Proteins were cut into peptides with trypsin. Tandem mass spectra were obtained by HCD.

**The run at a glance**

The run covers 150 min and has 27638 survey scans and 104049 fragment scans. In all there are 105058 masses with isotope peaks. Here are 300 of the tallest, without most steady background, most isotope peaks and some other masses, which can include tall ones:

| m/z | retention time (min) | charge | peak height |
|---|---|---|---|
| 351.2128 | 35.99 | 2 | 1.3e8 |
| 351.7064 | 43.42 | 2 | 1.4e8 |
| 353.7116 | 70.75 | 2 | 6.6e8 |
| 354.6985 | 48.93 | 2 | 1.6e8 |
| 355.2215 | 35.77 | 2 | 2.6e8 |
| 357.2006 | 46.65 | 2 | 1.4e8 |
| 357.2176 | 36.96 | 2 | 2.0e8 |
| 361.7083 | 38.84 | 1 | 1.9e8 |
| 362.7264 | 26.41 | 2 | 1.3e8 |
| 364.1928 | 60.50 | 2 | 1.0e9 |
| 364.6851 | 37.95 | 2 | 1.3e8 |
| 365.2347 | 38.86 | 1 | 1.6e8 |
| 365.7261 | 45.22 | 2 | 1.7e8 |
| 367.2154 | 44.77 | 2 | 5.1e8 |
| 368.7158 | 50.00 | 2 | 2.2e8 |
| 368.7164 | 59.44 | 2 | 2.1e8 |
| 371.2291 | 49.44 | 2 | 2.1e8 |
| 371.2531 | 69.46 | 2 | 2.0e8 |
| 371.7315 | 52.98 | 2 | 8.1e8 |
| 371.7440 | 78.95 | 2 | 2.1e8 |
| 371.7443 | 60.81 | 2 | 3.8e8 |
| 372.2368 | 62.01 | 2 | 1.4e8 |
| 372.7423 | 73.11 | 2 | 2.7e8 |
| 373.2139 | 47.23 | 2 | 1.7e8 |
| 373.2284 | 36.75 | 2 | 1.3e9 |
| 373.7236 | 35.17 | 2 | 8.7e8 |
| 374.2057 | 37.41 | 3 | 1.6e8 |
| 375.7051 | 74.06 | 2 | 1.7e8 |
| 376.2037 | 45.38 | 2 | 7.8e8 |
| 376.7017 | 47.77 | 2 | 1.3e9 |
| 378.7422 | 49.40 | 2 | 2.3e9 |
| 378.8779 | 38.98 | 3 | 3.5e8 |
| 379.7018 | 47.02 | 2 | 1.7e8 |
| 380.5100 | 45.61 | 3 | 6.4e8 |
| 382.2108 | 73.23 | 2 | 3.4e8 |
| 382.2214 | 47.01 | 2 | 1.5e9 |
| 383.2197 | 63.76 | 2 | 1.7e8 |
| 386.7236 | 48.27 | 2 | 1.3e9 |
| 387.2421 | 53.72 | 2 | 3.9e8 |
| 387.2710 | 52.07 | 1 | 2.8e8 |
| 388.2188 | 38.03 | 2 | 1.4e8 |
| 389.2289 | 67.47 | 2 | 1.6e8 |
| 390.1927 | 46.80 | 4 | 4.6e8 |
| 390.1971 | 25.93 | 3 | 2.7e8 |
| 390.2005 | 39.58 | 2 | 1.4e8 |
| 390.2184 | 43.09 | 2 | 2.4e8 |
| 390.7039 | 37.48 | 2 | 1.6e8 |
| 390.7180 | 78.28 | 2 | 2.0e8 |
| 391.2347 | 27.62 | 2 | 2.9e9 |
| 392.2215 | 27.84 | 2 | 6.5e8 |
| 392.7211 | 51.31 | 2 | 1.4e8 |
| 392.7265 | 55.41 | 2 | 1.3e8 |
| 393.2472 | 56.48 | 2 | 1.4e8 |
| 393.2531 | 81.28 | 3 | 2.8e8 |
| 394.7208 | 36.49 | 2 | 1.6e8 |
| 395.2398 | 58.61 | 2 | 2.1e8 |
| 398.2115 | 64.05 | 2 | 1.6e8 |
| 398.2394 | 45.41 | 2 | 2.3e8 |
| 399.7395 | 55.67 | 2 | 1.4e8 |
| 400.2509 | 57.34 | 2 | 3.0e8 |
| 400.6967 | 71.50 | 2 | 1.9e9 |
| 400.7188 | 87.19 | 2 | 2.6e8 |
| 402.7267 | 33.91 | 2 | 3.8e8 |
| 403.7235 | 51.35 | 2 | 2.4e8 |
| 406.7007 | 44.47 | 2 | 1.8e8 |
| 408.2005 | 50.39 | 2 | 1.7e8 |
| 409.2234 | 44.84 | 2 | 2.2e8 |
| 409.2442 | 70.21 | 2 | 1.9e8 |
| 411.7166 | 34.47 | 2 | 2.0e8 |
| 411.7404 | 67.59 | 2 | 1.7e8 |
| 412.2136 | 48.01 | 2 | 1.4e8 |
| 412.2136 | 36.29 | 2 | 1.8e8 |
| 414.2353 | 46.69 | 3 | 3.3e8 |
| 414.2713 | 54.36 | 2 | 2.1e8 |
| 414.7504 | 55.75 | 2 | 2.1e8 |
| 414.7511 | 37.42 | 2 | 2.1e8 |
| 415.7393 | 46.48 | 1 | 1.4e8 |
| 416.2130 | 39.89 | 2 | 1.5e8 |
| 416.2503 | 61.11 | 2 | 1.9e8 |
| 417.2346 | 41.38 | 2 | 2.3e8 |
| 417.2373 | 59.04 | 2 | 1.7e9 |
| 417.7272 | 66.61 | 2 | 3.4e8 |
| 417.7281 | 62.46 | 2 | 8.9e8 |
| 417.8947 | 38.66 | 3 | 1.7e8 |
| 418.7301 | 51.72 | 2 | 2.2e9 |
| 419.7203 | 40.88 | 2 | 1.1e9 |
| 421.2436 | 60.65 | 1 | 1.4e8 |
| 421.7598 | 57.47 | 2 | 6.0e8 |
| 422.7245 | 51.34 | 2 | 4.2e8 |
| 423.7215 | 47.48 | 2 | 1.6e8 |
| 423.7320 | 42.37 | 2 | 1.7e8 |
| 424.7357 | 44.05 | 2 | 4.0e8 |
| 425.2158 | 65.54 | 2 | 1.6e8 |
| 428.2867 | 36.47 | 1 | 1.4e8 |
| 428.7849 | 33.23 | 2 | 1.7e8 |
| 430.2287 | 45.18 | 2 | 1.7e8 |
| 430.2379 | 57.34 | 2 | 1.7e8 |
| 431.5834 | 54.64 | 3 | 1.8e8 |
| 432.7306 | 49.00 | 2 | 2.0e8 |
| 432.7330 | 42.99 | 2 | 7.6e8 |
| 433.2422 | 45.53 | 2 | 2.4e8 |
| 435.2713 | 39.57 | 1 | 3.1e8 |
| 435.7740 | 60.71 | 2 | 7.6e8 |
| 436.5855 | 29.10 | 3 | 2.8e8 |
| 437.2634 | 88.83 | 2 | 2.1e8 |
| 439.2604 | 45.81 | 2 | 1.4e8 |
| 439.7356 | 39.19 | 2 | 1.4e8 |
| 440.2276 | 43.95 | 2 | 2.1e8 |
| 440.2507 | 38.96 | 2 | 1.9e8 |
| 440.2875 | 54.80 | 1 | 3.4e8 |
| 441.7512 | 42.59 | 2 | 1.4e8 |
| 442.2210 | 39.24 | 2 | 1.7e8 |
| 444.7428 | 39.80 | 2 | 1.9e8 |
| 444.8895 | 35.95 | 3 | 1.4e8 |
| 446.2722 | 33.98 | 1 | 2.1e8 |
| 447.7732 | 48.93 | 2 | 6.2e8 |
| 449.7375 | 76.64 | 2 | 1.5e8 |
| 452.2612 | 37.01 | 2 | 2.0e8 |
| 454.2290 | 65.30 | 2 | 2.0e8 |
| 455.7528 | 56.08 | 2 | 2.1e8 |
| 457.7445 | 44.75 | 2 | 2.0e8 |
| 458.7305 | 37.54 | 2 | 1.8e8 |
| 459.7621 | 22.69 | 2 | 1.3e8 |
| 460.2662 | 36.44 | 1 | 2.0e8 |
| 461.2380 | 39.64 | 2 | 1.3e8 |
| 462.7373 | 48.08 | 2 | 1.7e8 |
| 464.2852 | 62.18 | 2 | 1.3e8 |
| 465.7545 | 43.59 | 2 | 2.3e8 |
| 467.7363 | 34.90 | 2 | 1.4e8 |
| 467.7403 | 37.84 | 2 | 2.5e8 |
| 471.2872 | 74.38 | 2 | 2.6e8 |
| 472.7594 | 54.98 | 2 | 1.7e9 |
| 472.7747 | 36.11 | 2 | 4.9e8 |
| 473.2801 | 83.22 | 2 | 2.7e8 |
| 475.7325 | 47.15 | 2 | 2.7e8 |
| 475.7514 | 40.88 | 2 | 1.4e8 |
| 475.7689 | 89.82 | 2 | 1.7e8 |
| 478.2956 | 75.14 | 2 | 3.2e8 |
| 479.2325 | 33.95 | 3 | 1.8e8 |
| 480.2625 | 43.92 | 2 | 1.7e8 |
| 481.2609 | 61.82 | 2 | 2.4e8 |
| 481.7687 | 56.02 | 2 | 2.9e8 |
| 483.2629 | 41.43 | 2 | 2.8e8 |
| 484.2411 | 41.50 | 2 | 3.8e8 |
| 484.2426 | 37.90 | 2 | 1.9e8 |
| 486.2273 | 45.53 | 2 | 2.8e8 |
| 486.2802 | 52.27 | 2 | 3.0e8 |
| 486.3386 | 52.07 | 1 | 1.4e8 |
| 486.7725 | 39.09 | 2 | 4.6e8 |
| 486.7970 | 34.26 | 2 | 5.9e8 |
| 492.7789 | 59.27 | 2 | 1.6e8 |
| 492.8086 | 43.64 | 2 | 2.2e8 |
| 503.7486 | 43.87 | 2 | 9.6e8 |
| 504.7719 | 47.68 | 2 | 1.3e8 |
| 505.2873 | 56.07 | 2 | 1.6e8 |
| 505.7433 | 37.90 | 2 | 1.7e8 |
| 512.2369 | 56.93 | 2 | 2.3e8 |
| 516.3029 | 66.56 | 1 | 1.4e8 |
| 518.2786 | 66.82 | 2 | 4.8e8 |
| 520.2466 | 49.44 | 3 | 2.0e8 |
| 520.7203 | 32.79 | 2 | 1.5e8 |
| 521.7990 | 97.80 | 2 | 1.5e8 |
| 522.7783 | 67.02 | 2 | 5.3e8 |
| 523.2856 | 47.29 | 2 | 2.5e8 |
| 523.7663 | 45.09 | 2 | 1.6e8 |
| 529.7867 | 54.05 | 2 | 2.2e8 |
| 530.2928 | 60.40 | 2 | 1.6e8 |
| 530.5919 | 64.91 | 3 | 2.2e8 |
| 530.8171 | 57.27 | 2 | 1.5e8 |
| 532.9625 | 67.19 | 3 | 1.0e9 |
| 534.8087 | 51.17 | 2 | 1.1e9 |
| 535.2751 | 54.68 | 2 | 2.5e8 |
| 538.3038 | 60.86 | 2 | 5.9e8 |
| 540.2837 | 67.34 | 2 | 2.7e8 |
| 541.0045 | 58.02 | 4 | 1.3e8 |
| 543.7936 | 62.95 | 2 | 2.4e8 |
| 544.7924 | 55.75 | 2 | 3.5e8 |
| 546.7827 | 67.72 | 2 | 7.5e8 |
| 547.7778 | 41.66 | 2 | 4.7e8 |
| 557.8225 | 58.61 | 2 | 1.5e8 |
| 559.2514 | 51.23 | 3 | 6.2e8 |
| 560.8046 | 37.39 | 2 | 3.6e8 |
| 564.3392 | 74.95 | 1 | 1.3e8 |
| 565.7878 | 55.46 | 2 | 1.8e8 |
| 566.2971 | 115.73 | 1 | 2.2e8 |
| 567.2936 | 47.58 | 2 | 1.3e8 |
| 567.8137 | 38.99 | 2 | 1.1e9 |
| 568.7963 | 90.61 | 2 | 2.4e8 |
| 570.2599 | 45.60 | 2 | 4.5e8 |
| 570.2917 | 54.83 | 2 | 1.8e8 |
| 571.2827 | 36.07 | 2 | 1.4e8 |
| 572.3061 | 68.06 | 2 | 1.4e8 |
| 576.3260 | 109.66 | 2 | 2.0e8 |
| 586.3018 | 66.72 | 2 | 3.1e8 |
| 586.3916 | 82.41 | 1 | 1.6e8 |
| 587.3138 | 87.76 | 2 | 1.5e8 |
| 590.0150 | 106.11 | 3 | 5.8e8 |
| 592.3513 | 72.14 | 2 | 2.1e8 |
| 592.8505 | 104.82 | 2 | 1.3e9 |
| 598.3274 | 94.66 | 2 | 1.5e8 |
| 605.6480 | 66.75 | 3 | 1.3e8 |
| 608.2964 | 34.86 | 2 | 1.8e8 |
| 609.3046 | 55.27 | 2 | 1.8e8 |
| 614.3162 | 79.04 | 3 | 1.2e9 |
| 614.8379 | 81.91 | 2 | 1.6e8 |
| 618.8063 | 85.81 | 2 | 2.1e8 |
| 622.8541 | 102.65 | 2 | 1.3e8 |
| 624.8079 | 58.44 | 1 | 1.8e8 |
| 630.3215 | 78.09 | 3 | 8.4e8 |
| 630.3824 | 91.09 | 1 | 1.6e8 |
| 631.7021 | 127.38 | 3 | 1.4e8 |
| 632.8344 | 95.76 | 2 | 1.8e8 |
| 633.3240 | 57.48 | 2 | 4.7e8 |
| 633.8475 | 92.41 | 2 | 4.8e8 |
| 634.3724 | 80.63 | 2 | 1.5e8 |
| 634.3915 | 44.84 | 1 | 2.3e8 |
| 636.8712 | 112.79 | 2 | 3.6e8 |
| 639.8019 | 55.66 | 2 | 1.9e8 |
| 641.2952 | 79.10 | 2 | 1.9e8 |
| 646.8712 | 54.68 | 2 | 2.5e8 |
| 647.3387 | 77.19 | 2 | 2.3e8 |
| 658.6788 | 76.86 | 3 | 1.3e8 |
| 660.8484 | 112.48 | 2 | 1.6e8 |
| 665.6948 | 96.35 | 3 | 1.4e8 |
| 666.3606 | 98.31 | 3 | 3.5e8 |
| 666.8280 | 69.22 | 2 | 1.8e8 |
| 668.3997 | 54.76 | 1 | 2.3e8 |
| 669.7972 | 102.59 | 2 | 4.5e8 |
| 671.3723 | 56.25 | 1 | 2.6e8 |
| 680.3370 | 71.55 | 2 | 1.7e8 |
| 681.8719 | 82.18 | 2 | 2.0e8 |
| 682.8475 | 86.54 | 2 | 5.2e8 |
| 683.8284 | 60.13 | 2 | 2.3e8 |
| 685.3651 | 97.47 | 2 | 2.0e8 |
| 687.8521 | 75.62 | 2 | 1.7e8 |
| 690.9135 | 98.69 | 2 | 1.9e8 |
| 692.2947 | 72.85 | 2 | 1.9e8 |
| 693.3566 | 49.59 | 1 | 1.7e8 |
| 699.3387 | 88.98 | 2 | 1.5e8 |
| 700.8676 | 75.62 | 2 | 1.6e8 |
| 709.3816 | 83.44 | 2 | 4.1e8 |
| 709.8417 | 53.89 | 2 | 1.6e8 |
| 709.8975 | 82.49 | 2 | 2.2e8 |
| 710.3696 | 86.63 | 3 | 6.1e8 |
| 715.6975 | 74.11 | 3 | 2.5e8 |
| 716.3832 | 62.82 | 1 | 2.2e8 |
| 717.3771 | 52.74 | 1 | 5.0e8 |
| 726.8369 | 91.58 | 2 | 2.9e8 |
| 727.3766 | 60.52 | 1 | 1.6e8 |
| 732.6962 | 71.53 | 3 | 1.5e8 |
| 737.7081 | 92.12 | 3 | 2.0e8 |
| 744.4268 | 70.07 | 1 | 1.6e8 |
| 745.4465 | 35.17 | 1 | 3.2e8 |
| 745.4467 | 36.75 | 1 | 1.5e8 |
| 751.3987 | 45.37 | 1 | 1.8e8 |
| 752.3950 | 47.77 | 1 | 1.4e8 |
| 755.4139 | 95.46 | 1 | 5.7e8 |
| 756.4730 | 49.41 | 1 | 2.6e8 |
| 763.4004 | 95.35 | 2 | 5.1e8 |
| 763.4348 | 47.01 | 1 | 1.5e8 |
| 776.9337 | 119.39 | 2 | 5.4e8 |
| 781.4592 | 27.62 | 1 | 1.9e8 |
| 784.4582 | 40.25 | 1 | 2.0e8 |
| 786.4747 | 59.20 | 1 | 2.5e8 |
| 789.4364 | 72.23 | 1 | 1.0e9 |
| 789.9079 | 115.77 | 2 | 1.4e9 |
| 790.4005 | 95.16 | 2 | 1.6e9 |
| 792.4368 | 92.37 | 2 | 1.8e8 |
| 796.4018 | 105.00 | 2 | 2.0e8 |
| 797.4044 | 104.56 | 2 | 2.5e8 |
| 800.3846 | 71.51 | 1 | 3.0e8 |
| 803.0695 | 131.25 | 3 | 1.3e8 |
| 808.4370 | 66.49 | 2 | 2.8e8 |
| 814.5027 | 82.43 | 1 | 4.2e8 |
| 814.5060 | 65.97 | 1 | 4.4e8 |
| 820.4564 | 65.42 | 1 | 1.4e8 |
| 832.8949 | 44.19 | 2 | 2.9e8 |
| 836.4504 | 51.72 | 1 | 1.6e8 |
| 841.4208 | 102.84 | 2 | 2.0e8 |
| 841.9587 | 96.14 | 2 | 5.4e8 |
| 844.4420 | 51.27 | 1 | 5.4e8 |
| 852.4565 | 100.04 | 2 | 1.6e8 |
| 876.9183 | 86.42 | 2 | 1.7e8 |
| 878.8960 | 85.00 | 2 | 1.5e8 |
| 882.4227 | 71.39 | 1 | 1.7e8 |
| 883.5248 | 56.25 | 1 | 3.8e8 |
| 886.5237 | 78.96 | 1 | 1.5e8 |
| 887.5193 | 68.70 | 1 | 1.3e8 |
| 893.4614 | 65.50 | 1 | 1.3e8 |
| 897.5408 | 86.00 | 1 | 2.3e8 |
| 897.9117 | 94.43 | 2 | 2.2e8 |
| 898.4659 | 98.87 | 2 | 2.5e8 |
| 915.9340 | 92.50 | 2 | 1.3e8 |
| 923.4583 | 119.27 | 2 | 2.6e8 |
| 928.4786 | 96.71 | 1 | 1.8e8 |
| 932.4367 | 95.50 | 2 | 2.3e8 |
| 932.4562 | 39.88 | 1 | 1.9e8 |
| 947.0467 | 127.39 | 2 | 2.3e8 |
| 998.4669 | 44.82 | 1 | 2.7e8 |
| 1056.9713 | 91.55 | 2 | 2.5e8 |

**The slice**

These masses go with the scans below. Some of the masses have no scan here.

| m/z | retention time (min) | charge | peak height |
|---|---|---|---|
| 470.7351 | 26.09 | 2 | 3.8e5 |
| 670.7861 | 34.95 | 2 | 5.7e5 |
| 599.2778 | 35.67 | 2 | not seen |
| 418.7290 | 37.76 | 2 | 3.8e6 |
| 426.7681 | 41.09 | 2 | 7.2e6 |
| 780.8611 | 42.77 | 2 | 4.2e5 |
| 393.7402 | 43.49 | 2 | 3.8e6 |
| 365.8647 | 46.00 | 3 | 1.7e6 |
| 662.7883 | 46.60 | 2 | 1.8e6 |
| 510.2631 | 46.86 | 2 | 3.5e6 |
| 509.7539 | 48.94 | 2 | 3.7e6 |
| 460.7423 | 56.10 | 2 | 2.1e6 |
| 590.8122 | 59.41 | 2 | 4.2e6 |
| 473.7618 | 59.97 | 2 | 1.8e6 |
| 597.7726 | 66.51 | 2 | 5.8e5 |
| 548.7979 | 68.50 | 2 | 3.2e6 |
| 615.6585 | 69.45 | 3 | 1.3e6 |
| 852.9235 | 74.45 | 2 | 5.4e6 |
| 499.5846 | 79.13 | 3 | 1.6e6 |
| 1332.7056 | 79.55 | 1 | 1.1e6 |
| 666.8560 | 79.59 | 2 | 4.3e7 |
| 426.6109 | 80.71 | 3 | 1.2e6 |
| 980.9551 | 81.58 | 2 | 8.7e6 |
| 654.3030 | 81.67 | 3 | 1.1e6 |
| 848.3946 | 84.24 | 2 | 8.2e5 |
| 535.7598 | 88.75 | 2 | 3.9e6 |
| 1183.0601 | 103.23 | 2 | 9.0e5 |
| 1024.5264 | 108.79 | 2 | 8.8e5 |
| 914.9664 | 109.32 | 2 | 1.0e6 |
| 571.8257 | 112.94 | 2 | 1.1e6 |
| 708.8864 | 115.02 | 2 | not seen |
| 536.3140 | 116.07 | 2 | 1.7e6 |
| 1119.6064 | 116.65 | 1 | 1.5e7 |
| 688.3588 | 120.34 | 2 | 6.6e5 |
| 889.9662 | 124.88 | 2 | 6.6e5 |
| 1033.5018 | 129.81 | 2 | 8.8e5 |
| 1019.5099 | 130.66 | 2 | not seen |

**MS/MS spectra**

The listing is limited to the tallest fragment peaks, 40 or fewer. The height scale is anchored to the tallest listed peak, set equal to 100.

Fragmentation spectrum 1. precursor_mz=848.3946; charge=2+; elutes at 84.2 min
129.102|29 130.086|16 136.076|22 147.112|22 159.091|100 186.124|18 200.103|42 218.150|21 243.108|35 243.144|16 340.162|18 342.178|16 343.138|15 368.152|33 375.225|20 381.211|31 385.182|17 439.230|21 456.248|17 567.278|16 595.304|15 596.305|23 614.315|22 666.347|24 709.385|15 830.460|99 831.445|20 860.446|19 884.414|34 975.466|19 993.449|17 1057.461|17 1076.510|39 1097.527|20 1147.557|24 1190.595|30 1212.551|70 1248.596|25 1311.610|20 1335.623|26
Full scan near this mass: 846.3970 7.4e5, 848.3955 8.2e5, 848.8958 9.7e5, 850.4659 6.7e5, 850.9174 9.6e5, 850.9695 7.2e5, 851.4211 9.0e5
Assignments:
y1-H2O+: 129.102
y1-NH3+: 130.086
y1+: 147.112
Imm-W: 159.091
b3-H2O+: 343.138
y3+: 375.225
y7+: 860.446
y8+: 975.466
y9+: 1076.510
y10+: 1147.557
y11+: 1248.596
y12+: 1335.623
Candidate: SSWSTATDDELQDIK
Certainty: very strong

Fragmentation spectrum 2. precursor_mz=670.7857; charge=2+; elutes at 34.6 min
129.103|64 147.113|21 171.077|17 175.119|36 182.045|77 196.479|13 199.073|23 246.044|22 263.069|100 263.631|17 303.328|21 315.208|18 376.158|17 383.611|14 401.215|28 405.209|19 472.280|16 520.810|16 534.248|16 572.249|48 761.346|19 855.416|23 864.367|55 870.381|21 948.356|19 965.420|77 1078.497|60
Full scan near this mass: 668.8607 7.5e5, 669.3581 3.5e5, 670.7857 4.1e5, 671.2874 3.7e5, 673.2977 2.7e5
Assignments:
y1-H2O+: 129.103
y1+: 147.113
b2-CH4SO+: 199.073
b2+: 263.069
b3+: 376.158
y4+: 405.209
y5+: 534.248
y8+: 864.367
y9+: 965.420
y10+: 1078.497
Candidate: DM(+15.99)LTNSEEGSNK
Certainty: very strong

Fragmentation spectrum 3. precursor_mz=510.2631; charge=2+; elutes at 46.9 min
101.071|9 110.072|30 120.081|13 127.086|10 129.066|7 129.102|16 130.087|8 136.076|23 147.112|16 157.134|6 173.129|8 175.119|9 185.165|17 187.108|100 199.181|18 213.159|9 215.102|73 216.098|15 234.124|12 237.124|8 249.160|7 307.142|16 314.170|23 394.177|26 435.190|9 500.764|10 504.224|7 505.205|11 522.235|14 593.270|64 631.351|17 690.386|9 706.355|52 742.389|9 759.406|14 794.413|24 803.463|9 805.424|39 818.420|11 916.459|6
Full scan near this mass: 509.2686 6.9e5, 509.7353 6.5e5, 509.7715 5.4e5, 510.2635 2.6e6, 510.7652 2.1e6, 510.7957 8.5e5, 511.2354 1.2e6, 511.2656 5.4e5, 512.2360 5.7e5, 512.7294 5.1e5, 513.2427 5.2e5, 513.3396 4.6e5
Assignments:
Imm-Q: 101.071
y1-H2O+: 129.102
y1-NH3+: 130.087
y1+: 147.112
VL-CO internal: 185.165
a2+: 187.108
VL internal: 213.159
b2+: 215.102
QS internal: 216.098
y2+: 307.142
b3+: 314.170
y3+: 394.177
y4-H2O+: 504.224
y4-NH3+: 505.205
y4+: 522.235
y5+: 593.270
y6+: 706.355
y7+: 805.424
Candidate: DVVLAQSC(+57.02)K
Certainty: very strong

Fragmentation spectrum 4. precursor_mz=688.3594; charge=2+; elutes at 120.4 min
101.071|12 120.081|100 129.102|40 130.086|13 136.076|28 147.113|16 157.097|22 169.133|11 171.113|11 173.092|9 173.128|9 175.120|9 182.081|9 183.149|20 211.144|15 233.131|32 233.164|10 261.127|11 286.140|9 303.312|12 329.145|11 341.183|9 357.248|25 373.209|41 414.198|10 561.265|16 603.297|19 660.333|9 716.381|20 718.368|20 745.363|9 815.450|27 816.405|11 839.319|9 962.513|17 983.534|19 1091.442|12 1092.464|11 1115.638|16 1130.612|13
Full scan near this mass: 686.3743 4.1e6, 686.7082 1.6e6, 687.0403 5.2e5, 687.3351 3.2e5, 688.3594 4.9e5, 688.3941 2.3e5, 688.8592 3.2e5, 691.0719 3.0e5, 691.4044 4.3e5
Assignments:
Imm-Q: 101.071
Imm-F: 120.081
a1+: 129.102
y1-NH3+: 130.086
y1+: 147.113
b1+: 157.097
b2+: 286.140
y3+: 373.209
b3+: 414.198
b4+: 561.265
y5+: 603.297
b5+: 660.333
y6+: 716.381
y7+: 815.450
y8+: 962.513
Candidate: (+43.01)-IEQFVITEPEK
Certainty: strong

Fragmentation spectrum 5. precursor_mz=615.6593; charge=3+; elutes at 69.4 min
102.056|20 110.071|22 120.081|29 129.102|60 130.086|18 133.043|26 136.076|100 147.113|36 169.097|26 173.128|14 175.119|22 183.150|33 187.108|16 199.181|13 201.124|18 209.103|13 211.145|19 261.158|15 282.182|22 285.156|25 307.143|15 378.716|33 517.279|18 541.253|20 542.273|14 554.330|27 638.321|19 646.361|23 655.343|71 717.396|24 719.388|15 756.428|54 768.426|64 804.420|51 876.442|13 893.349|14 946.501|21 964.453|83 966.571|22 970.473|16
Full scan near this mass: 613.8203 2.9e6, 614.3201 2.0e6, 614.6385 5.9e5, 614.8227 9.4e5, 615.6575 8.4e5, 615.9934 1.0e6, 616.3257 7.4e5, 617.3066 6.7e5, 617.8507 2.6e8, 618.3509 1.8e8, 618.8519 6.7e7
Assignments:
y1-H2O+: 129.102
y1-NH3+: 130.086
Imm-C(cam): 133.043
y1+: 147.113
a2+: 187.108
b6-NH3+: 638.321
y6+: 646.361
b6+: 655.343
y7+: 717.396
b7+: 768.426
y8+: 804.420
y9+: 964.453
Candidate: DVKPTNILC(+57.02)SANQGTVK
Certainty: strong

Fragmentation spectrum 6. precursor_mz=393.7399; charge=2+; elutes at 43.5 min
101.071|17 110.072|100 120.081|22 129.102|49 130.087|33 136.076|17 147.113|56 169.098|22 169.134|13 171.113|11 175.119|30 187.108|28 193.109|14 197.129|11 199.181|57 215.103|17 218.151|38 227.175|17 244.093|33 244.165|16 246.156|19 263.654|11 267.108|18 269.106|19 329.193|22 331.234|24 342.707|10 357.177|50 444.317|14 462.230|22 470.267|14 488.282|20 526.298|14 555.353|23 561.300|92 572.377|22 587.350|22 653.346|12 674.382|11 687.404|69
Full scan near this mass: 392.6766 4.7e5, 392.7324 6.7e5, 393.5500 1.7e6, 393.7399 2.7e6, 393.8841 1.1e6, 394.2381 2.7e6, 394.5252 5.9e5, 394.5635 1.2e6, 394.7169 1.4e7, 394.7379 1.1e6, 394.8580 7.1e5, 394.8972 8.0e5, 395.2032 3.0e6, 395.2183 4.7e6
Assignments:
Imm-Q: 101.071
y1-H2O+: 129.102
y1-NH3+: 130.087
y1+: 147.113
a2+: 187.108
b2+: 215.103
y2+: 218.151
y3+: 331.234
DQL internal: 357.177
y4+: 444.317
y5-NH3+: 555.353
y5+: 572.377
y6+: 687.404
Candidate: VDQLIAK
Certainty: very strong

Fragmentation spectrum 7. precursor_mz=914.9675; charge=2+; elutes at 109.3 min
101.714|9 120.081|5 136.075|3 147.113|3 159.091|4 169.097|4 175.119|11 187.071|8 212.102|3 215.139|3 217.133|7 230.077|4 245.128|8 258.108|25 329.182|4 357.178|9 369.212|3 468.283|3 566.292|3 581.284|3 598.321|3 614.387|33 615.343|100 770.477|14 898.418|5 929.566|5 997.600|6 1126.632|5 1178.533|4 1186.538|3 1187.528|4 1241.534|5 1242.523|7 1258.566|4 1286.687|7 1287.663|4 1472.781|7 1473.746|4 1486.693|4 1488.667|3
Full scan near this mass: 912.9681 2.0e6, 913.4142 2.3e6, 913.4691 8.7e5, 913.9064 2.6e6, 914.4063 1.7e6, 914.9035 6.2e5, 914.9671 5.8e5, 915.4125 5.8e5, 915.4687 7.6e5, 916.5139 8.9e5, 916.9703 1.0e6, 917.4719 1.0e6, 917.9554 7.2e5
Assignments:
y1+: 147.113
Imm-W: 159.091
b2+: 187.071
b3+: 258.108
a4+: 329.182
b4+: 357.178
VPAT internal: 369.212
PATVV internal: 468.283
y6+: 614.387
y8+: 770.477
y10+: 997.600
y12+: 1286.687
Candidate: DAAVWC(+57.02)ENLGVPATVVK
Certainty: very strong

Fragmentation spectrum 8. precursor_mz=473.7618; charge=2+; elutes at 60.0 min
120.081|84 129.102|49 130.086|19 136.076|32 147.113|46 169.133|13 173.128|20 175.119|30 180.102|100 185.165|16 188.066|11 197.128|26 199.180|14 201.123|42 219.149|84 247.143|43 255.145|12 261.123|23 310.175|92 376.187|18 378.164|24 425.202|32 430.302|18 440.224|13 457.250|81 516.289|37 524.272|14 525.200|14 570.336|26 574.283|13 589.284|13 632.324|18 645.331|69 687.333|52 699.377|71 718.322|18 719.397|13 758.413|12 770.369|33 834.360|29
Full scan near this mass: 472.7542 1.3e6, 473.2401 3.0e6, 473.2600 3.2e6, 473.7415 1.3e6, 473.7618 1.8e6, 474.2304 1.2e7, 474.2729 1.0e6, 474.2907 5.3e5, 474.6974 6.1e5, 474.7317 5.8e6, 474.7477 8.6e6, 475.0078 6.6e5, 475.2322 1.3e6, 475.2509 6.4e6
Assignments:
Imm-F: 120.081
y1+: 175.119
a2+: 219.149
b2+: 247.143
b3+: 376.187
y4-NH3+: 440.224
y4+: 457.250
y5+: 570.336
y6+: 699.377
Candidate: FVEIPANR picked at isotope +1
Certainty: very strong

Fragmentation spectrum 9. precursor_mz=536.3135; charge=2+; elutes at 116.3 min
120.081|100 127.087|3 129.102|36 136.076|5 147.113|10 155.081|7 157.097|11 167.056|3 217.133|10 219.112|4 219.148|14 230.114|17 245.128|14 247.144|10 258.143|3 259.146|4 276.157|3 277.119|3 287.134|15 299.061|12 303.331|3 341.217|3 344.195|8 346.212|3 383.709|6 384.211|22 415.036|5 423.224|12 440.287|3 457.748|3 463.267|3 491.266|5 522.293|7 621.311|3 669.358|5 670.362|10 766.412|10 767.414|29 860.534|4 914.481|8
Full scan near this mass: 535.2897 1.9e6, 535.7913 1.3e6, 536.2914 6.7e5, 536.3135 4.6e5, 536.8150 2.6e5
Assignments:
Imm-F: 120.081
a2+: 219.148
y2+: 230.114
b2+: 247.144
y3+: 287.134
VGAL internal: 341.217
b3+: 346.212
Candidate: FVVVGALVGPN
Certainty: very weak

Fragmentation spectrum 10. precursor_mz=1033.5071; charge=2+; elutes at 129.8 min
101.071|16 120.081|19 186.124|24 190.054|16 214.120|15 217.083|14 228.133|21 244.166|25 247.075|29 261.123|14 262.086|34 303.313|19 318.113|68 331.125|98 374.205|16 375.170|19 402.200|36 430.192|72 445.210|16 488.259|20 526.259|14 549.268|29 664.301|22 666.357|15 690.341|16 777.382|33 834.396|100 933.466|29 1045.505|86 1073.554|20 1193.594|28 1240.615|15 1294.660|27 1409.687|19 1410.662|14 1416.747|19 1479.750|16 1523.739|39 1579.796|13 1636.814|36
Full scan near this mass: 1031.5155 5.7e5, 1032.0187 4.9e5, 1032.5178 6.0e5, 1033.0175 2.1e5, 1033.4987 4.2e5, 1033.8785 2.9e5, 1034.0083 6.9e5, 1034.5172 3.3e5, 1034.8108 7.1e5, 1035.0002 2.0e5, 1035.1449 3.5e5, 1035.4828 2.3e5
Assignments:
Imm-F: 120.081
NV-CO internal: 186.124
NV internal: 214.120
b2+: 217.083
IN internal: 228.133
y2+: 244.166
b3+: 331.125
a4+: 402.200
b4+: 430.192
y3-NH3+: 445.210
b5-NH3+: 526.259
y4+: 549.268
y5+: 664.301
y6+: 777.382
y7+: 834.396
y8+: 933.466
y11+: 1294.660
y12+: 1409.687
y13+: 1523.739
y14+: 1636.814
Candidate: TDNVINDTFLVGLDSW(+31.99)PK
Certainty: strong

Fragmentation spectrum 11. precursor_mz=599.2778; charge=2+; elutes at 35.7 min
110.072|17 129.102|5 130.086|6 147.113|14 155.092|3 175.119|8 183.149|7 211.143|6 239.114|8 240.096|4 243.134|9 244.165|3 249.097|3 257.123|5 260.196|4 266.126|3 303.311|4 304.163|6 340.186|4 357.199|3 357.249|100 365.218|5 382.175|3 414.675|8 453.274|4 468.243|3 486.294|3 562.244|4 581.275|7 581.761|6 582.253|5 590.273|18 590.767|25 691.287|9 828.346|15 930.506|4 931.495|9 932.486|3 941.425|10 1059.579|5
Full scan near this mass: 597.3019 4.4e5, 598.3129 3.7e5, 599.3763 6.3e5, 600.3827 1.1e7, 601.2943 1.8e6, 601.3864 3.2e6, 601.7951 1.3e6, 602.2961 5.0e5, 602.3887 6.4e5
Assignments:
Imm-H: 110.072
y1+: 175.119
b2-H2O+: 239.114
b2-NH3+: 240.096
b2+: 257.123
y2+: 304.163
y6++: 414.675
y4+: 562.244
precursor-H2O++: 590.273
precursor-NH3++: 590.767
y5+: 691.287
y6+: 828.346
y7+: 941.425
Candidate: QQIHEEEER
Certainty: very strong

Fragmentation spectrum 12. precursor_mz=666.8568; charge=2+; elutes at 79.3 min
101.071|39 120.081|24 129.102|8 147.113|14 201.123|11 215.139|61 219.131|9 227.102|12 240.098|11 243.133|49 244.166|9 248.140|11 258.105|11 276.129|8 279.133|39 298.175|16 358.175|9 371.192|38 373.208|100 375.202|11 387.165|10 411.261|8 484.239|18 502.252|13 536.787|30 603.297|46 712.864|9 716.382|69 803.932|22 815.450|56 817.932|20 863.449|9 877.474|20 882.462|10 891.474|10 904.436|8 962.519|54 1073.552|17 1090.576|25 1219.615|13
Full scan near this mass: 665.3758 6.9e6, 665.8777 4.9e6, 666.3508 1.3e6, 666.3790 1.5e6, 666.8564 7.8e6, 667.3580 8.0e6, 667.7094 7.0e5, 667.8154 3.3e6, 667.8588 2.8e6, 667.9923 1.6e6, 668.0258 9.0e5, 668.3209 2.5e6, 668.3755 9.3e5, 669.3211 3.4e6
Compared with scan 4, the neutral mass is about 43.01 Da lighter. Recurring here: scan 4's y1+, y3+, y5+, y6+, y7+ and y8+. Moved by the same mass: that scan's b2+ to 243.133, b3+ to 371.192.
Assignments:
Imm-Q: 101.071
Imm-F: 120.081
y1-H2O+: 129.102
y1+: 147.113
a2+: 215.139
EP internal: 227.102
b2+: 243.133
b3+: 371.192
y3+: 373.208
QFV internal: 375.202
y4-H2O+: 484.239
y4+: 502.252
y9-H2O++: 536.787
y5+: 603.297
y6+: 716.382
y7+: 815.450
y8+: 962.519
y9-NH3+: 1073.552
y9+: 1090.576
y10+: 1219.615
Candidate: IEQFVITEPEK
Certainty: very strong

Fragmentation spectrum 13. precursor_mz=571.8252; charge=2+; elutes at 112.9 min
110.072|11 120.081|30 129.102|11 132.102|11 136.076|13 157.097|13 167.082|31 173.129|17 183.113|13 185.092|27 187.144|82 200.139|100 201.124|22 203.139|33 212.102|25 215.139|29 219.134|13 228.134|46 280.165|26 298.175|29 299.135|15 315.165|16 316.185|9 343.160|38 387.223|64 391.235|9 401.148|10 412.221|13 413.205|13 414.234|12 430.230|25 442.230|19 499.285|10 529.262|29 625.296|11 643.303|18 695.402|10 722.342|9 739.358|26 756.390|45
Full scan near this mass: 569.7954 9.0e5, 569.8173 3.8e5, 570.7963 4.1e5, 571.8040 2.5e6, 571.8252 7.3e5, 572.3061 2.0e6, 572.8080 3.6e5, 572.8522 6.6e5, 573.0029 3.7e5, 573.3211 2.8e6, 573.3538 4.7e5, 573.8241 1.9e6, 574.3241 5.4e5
Assignments:
y1+: 132.102
a2+: 187.144
y2-H2O+: 201.124
b2+: 215.139
y2+: 219.134
b3-H2O+: 298.175
PNS internal: 299.135
y3-H2O+: 315.165
b3+: 316.185
y4-H2O+: 412.221
y4-NH3+: 413.205
y4+: 430.230
b7-H2O+: 695.402
Candidate: TITIGNLPNSI
Certainty: very strong

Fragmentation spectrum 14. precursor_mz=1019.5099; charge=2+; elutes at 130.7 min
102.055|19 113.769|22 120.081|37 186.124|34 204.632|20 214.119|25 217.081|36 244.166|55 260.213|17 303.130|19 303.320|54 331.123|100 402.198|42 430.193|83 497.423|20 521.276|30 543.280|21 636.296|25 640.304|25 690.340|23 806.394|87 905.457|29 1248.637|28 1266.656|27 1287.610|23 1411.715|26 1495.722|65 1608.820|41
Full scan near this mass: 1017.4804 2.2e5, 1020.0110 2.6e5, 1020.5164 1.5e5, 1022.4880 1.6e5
Compared with scan 10, this peptide measures about 27.99 Da lighter. Recurring here: that scan's b2+, b3+, b4+ and y2+. Moved by the same mass: scan 10's y4+ to 521.276, y5+ to 636.296, y7+ to 806.394, y8+ to 905.457, y11+ to 1266.656.
Assignments:
Imm-F: 120.081
NV-CO internal: 186.124
NV internal: 214.119
b2+: 217.081
y2+: 244.166
a3+: 303.130
b3+: 331.123
a4+: 402.198
b4+: 430.193
y4+: 521.276
b5+: 543.280
y5+: 636.296
b6-NH3+: 640.304
y7+: 806.394
y8+: 905.457
y11+: 1266.656
y13+: 1495.722
y14+: 1608.820
Candidate: TDNVINDTFLVGLDSW(+3.99)PK
Certainty: strong

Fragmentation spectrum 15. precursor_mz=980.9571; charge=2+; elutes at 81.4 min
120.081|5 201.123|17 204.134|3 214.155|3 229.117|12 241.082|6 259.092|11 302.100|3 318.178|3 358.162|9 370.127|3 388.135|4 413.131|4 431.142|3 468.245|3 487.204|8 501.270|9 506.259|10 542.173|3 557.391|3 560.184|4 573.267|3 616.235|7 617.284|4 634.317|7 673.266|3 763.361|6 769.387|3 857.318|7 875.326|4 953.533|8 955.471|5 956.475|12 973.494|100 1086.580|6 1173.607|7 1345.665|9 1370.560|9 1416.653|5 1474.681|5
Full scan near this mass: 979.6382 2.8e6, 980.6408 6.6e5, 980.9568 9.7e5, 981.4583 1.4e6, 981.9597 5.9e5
Assignments:
a2+: 201.123
y2+: 204.134
b2+: 229.117
EE-H2O internal: 241.082
EE internal: 259.092
EGD internal: 302.100
y3+: 318.178
b3+: 358.162
EEE-H2O internal: 370.127
EEE internal: 388.135
EEGD internal: 431.142
PLEQ internal: 468.245
b4+: 487.204
y5+: 506.259
b5+: 616.235
y6-NH3+: 617.284
y6+: 634.317
b6+: 673.266
y7+: 763.361
b8-H2O+: 857.318
b8+: 875.326
y9-H2O+: 955.471
y9-NH3+: 956.475
y9+: 973.494
y10+: 1086.580
y11+: 1173.607
y13+: 1345.665
y14+: 1474.681
Candidate: DIEEEGDSIPLEQSTNGK
Certainty: very strong

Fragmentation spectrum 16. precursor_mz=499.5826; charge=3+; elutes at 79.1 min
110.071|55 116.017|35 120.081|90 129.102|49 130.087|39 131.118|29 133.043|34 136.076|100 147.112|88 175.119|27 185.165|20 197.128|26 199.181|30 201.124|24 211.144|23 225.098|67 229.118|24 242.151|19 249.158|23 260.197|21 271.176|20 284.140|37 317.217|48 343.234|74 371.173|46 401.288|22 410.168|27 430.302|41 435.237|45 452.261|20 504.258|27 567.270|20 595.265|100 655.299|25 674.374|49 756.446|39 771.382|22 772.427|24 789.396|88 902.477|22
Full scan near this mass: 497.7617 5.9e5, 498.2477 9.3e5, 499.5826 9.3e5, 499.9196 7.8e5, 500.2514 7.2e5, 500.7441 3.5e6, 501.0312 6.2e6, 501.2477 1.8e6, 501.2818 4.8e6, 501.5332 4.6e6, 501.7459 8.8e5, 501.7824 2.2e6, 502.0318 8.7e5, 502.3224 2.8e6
Assignments:
Imm-H: 110.071
y1-H2O+: 129.102
y1-NH3+: 130.087
Imm-C(cam): 133.043
y1+: 147.112
ID-CO internal: 201.124
PL internal: 211.144
b2+: 225.098
ID internal: 229.118
y2+: 260.197
y5-H2O++: 271.176
y3+: 317.217
PLC(+57.02) internal: 371.173
y4+: 430.302
b4+: 435.237
a5+: 567.270
b5+: 595.265
y6+: 674.374
y7-H2O+: 771.382
y7+: 789.396
y8+: 902.477
Candidate: SHPLC(+57.02)IDDELGLK
Certainty: very strong

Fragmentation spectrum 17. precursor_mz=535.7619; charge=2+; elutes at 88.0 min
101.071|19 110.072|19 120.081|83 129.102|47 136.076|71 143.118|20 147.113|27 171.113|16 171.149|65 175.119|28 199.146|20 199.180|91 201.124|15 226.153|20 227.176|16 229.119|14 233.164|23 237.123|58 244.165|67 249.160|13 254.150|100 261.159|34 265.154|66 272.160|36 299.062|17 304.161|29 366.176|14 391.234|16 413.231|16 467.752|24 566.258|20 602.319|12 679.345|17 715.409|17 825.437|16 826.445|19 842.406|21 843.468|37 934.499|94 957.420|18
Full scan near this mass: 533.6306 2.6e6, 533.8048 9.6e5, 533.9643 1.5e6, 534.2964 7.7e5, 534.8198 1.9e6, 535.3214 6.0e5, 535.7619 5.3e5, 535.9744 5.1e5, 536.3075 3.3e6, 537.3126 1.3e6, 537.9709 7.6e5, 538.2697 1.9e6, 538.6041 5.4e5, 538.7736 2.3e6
Assignments:
Imm-F: 120.081
Imm-Y: 136.076
y1+: 175.119
a2+: 201.124
b2+: 229.119
y2+: 304.161
y4+: 566.258
y5+: 679.345
y6+: 842.406
Candidate: LDYLFDER
Certainty: very strong

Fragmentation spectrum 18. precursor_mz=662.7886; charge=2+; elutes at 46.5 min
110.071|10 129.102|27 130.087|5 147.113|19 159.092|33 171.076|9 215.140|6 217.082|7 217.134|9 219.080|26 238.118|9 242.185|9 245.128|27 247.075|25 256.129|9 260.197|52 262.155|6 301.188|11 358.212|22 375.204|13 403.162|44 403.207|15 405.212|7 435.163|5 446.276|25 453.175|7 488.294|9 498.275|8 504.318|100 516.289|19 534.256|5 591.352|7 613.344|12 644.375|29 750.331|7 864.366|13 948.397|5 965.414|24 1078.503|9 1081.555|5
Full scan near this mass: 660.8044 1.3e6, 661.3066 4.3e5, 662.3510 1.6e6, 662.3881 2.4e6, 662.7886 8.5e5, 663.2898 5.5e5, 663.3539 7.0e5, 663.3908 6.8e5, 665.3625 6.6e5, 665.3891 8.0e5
Compared with scan 2, this peptide measures about 15.99 Da lighter. Shared peaks include scan 2's y1+, y4+, y5+, y8+, y9+ and y10+. Shifted by that mass: scan 2's b2+ to 247.075.
Assignments:
y1-H2O+: 129.102
y1-NH3+: 130.087
y1+: 147.113
a2+: 219.080
b2+: 247.075
y4+: 405.212
y5+: 534.256
y7+: 750.331
y8+: 864.366
y9-NH3+: 948.397
y9+: 965.414
y10+: 1078.503
Candidate: DMLTNSEEGSNK
Certainty: very strong

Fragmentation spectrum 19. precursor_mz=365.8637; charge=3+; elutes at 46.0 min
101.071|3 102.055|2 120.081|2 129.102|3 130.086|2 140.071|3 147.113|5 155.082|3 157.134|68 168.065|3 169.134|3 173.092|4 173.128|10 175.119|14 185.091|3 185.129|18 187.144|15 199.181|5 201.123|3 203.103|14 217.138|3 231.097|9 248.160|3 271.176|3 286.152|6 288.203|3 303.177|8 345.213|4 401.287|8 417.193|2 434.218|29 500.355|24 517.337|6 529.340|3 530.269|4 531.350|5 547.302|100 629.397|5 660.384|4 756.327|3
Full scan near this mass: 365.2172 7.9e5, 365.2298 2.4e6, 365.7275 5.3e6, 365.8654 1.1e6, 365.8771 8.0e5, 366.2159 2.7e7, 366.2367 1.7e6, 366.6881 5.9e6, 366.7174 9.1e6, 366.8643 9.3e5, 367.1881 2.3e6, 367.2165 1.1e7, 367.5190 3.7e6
Assignments:
Imm-E: 102.055
y1+: 175.119
a2+: 199.181
y2-H2O+: 286.152
y6+: 756.327
Candidate: IILDEAHER
Certainty: very weak

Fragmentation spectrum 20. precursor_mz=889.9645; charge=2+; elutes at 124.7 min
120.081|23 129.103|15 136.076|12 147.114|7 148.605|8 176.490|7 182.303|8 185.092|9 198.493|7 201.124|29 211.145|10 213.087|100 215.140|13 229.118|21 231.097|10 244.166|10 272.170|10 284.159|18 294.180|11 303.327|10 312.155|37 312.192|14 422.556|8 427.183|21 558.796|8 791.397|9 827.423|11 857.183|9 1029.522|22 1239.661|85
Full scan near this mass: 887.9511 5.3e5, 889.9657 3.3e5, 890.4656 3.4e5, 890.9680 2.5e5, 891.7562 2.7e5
Assignments:
Imm-F: 120.081
y1-H2O+: 129.103
Imm-Y: 136.076
y1+: 147.114
a2+: 201.124
b2+: 229.118
y2+: 294.180
PDV internal: 312.155
PIT internal: 312.192
y7+: 827.423
y9+: 1029.522
y11+: 1239.661
Candidate: DIPDVPITTGAYLEFK
Certainty: strong

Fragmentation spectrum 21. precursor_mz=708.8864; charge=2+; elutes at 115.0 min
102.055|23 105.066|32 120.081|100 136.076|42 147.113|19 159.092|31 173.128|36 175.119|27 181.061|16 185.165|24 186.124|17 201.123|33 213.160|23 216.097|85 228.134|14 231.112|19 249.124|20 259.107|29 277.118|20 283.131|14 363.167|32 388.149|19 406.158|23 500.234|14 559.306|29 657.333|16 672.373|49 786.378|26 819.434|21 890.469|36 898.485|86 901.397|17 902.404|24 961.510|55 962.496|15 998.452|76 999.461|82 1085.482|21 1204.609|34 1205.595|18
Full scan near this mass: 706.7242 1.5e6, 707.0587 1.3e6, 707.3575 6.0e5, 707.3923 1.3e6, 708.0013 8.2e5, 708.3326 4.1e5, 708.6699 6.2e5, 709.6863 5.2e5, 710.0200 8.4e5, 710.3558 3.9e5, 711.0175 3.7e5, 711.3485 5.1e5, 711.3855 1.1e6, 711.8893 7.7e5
Assignments:
Imm-F: 120.081
Imm-W: 159.092
y1+: 175.119
a2+: 185.165
b2+: 213.160
y6+: 672.373
y7+: 819.434
y8+: 890.469
y9+: 961.510
y11+: 1204.609
Candidate: VLGWAAFPDTLAR
Certainty: very strong

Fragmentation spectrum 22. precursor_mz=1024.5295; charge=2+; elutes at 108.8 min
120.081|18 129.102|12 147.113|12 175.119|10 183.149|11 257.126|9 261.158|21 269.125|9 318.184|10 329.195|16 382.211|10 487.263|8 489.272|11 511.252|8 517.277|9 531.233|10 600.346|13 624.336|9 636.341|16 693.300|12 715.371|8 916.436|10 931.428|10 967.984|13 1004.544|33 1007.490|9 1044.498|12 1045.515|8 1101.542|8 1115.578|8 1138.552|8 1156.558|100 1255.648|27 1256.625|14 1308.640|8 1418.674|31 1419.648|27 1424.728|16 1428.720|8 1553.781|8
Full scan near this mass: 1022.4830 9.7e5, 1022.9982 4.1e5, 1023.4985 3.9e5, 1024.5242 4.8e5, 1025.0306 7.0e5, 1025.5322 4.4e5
Assignments:
Imm-F: 120.081
y1+: 175.119
GAQ internal: 257.126
b2+: 261.158
b3+: 318.184
y3+: 329.195
y5+: 487.263
b5+: 517.277
y6+: 600.346
y7+: 715.371
y11-H2O+: 1138.552
y11+: 1156.558
y12+: 1255.648
y13+: 1418.674
Candidate: FLGAQLYVPTQDDIGTPGR
Certainty: very strong

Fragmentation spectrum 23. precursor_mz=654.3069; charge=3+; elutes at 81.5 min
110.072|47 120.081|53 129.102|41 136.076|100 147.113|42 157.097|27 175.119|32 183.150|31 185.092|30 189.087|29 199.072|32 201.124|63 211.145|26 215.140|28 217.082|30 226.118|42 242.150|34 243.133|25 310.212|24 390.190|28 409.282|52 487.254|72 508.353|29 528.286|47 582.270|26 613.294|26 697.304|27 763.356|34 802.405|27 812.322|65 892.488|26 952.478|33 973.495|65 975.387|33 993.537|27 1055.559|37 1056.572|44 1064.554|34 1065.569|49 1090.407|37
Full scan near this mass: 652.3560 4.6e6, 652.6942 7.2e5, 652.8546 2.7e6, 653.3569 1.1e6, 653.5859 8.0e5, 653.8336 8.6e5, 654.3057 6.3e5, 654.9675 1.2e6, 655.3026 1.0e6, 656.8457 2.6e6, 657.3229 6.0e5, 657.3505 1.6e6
Assignments:
y1-H2O+: 129.102
y1+: 147.113
a2+: 201.124
y9++: 487.254
y7+: 763.356
y9+: 973.495
Candidate: DIEEEGDSIPLEQSTNGK
Certainty: weak

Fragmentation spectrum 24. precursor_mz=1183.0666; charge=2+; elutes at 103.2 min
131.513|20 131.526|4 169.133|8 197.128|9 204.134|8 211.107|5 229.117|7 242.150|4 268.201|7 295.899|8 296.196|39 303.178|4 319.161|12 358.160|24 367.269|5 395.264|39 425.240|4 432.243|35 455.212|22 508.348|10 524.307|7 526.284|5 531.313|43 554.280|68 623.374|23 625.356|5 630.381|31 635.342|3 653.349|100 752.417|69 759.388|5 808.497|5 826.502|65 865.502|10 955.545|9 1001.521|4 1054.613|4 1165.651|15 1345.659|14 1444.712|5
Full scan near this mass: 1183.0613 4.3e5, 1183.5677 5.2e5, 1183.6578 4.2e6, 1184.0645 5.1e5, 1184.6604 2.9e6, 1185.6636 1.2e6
Assignments:
b2+: 242.150
y2+: 303.178
y6+: 759.388
y8+: 1001.521
y11+: 1345.659
y12+: 1444.712
Candidate: LQEANSDYVSQEEIDELVQR
Certainty: strong

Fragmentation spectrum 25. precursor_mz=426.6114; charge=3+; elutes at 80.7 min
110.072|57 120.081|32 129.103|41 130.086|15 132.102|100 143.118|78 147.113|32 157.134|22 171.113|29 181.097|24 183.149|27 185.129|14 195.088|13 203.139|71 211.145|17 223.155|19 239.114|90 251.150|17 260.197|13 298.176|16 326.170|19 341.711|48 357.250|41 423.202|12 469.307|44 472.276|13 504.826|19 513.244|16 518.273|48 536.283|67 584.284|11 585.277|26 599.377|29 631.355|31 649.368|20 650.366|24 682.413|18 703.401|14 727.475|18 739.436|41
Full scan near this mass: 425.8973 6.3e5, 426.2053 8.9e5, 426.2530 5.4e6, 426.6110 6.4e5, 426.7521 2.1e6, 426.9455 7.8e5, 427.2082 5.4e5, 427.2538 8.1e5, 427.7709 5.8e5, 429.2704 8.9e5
Assignments:
y1-H2O+: 129.103
y1-NH3+: 130.086
a2+: 143.118
y1+: 147.113
b2+: 171.113
y8++: 469.307
y9++: 504.826
y5+: 599.377
y6+: 727.475
Candidate: GLVAPLKPLIEK
Certainty: very strong

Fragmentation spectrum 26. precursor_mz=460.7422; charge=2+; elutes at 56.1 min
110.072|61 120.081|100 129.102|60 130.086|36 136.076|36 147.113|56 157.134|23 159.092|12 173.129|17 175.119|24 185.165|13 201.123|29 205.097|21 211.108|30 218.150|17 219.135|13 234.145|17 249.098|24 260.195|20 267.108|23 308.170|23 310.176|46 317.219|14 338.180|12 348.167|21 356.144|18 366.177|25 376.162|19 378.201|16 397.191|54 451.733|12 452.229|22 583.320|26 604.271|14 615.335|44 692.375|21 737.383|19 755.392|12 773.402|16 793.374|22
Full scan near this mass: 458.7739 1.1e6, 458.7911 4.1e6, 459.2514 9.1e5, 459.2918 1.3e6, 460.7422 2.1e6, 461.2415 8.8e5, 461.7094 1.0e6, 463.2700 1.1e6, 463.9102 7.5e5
Assignments:
Imm-F: 120.081
y1-H2O+: 129.102
y1-NH3+: 130.086
y1+: 147.113
b2+: 205.097
y2+: 260.195
y5++: 308.170
PEE internal: 356.144
y7-H2O++: 378.201
precursor-H2O++: 451.733
precursor-NH3++: 452.229
y5+: 615.335
y7-H2O+: 755.392
y7+: 773.402
Candidate: FGTPEELK
Certainty: very strong

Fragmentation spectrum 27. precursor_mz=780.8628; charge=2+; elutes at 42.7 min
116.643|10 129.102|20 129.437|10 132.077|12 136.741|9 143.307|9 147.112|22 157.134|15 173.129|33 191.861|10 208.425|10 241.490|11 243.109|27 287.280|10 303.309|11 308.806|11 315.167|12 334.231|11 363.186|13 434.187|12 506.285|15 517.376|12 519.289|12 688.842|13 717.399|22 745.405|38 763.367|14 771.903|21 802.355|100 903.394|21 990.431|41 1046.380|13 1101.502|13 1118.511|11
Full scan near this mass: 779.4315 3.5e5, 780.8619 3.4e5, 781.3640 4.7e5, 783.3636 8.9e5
Assignments:
y1-H2O+: 129.102
y1+: 147.112
a2+: 173.129
NQ internal: 243.109
b3+: 315.167
y4+: 434.187
y8+: 802.355
y9+: 903.394
y10+: 990.431
y11+: 1118.511
Candidate: SINQQSTPGDVDDGK
Certainty: very strong

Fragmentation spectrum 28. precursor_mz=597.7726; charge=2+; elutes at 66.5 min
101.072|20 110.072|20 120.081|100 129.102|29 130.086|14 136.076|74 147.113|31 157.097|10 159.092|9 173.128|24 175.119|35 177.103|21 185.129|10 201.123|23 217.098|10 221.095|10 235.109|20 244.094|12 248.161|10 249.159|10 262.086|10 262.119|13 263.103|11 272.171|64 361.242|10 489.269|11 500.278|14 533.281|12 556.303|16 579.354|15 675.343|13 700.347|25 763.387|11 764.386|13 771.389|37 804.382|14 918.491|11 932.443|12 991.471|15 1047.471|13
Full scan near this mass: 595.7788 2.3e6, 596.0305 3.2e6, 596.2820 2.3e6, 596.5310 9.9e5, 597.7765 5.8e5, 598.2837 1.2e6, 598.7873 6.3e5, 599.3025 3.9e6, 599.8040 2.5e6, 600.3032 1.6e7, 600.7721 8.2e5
Assignments:
Imm-Q: 101.072
Imm-F: 120.081
y1-H2O+: 129.102
y1-NH3+: 130.086
y1+: 147.113
Imm-W: 159.092
a2+: 235.109
b2+: 263.103
y4+: 489.269
y5+: 675.343
y6+: 804.382
y7+: 932.443
y8+: 1047.471
Candidate: FDQEWNEVK
Certainty: very strong

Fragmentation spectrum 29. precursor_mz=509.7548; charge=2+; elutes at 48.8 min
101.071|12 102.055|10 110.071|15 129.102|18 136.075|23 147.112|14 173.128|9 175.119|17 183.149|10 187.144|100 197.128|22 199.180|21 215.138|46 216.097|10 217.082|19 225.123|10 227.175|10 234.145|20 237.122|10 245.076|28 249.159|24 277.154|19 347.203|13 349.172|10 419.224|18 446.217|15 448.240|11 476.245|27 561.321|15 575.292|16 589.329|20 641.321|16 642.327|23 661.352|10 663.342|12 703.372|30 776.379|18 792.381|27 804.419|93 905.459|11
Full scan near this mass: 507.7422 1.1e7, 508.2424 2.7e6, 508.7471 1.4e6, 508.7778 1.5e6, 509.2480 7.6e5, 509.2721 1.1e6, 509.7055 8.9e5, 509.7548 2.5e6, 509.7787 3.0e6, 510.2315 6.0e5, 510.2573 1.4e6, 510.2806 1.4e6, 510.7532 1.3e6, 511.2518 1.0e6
Assignments:
Imm-E: 102.055
y1-H2O+: 129.102
y1+: 147.112
a2+: 217.082
y2+: 234.145
b2+: 245.076
y3+: 349.172
y4+: 448.240
y5+: 561.321
Candidate: DENVIVDSK
Certainty: strong

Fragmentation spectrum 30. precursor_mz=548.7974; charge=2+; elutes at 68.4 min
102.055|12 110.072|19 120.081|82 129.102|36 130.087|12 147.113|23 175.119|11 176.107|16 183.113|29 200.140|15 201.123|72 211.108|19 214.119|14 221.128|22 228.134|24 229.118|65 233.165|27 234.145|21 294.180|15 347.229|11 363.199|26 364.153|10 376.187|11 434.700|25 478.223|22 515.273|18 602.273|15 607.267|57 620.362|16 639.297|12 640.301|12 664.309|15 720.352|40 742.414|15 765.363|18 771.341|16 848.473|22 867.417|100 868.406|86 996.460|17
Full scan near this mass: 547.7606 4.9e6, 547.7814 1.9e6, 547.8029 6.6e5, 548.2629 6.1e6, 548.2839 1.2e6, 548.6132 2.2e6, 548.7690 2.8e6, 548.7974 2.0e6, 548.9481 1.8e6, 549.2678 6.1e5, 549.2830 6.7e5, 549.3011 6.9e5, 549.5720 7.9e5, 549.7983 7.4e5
Assignments:
Imm-F: 120.081
y1-H2O+: 129.102
y1-NH3+: 130.087
y1+: 147.113
a2+: 221.128
y3+: 347.229
b3+: 364.153
y6+: 620.362
y8+: 848.473
Candidate: FTDIATTSLK
Certainty: very strong

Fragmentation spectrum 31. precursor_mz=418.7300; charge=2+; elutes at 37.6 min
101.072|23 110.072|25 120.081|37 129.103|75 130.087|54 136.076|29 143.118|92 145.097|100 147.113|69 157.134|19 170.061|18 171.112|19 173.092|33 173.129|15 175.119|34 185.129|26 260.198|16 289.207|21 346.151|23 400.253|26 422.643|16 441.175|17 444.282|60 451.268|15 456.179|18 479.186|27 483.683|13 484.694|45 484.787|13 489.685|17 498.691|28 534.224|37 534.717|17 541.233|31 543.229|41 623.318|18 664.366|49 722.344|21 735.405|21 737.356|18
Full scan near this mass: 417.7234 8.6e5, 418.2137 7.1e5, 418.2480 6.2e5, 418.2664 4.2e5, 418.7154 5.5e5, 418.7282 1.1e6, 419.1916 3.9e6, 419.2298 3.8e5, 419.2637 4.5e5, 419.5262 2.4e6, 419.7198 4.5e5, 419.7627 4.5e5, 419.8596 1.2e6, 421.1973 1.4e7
Assignments:
y1-H2O+: 129.103
y1-NH3+: 130.087
Imm-Y: 136.076
a2+: 145.097
y1+: 147.113
b2+: 173.092
y4+: 444.282
y6+: 664.366
y7+: 735.405
Candidate: TAGYPTVK
Certainty: very strong

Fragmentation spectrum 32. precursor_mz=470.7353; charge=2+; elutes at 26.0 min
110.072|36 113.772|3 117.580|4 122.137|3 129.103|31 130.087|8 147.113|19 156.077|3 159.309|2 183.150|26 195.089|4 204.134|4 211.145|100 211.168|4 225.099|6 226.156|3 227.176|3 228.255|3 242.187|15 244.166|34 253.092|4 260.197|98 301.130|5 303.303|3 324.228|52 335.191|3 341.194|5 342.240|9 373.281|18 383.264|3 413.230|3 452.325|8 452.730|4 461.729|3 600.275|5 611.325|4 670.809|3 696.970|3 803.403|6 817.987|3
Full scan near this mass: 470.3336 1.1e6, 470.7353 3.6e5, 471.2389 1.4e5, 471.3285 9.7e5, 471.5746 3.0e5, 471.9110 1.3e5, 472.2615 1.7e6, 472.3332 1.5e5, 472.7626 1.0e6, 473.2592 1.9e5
Assignments:
Imm-H: 110.072
y1-H2O+: 129.103
y1-NH3+: 130.087
y1+: 147.113
y2+: 204.134
b2+: 225.099
y3+: 341.194
precursor-H2O++: 461.729
b5+: 600.275
y7+: 803.403
Candidate: HSFLDHGK
Certainty: very strong

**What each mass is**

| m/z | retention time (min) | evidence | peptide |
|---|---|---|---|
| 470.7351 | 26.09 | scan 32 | HSFLDHGK |
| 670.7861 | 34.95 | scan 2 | DM(+15.99)LTNSEEGSNK |
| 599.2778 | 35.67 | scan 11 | QQIHEEEER |
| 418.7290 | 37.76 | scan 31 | TAGYPTVK |
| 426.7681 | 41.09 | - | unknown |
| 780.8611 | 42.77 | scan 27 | SINQQSTPGDVDDGK |
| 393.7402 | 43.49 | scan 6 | VDQLIAK |
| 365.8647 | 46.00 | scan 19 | IILDEAHER (only a guess) |
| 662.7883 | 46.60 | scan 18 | DMLTNSEEGSNK |
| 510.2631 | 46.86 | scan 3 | DVVLAQSC(+57.02)K |
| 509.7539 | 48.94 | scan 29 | DENVIVDSK |
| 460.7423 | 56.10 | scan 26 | FGTPEELK |
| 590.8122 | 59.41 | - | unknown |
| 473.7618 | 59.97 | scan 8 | FVEIPANR picked at isotope +1 |
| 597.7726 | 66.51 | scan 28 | FDQEWNEVK |
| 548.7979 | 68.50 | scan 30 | FTDIATTSLK |
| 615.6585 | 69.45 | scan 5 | DVKPTNILC(+57.02)SANQGTVK |
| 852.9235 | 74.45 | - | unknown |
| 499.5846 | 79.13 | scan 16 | SHPLC(+57.02)IDDELGLK |
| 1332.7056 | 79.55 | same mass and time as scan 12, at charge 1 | IEQFVITEPEK |
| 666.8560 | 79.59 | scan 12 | IEQFVITEPEK |
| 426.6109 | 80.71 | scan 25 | GLVAPLKPLIEK |
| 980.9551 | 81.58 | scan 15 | DIEEEGDSIPLEQSTNGK |
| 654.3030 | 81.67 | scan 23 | DIEEEGDSIPLEQSTNGK (uncertain) |
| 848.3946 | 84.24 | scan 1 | SSWSTATDDELQDIK |
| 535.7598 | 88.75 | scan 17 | LDYLFDER |
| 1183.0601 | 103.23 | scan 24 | LQEANSDYVSQEEIDELVQR |
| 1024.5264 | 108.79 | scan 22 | FLGAQLYVPTQDDIGTPGR |
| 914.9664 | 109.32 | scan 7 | DAAVWC(+57.02)ENLGVPATVVK |
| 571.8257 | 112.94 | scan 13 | TITIGNLPNSI |
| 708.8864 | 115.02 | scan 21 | VLGWAAFPDTLAR |
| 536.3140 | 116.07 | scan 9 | FVVVGALVGPN (only a guess) |
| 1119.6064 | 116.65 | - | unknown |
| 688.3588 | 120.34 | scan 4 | (+43.01)-IEQFVITEPEK |
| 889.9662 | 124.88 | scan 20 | DIPDVPITTGAYLEFK |
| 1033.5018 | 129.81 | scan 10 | TDNVINDTFLVGLDSW(+31.99)PK |
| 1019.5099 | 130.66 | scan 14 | TDNVINDTFLVGLDSW(+3.99)PK |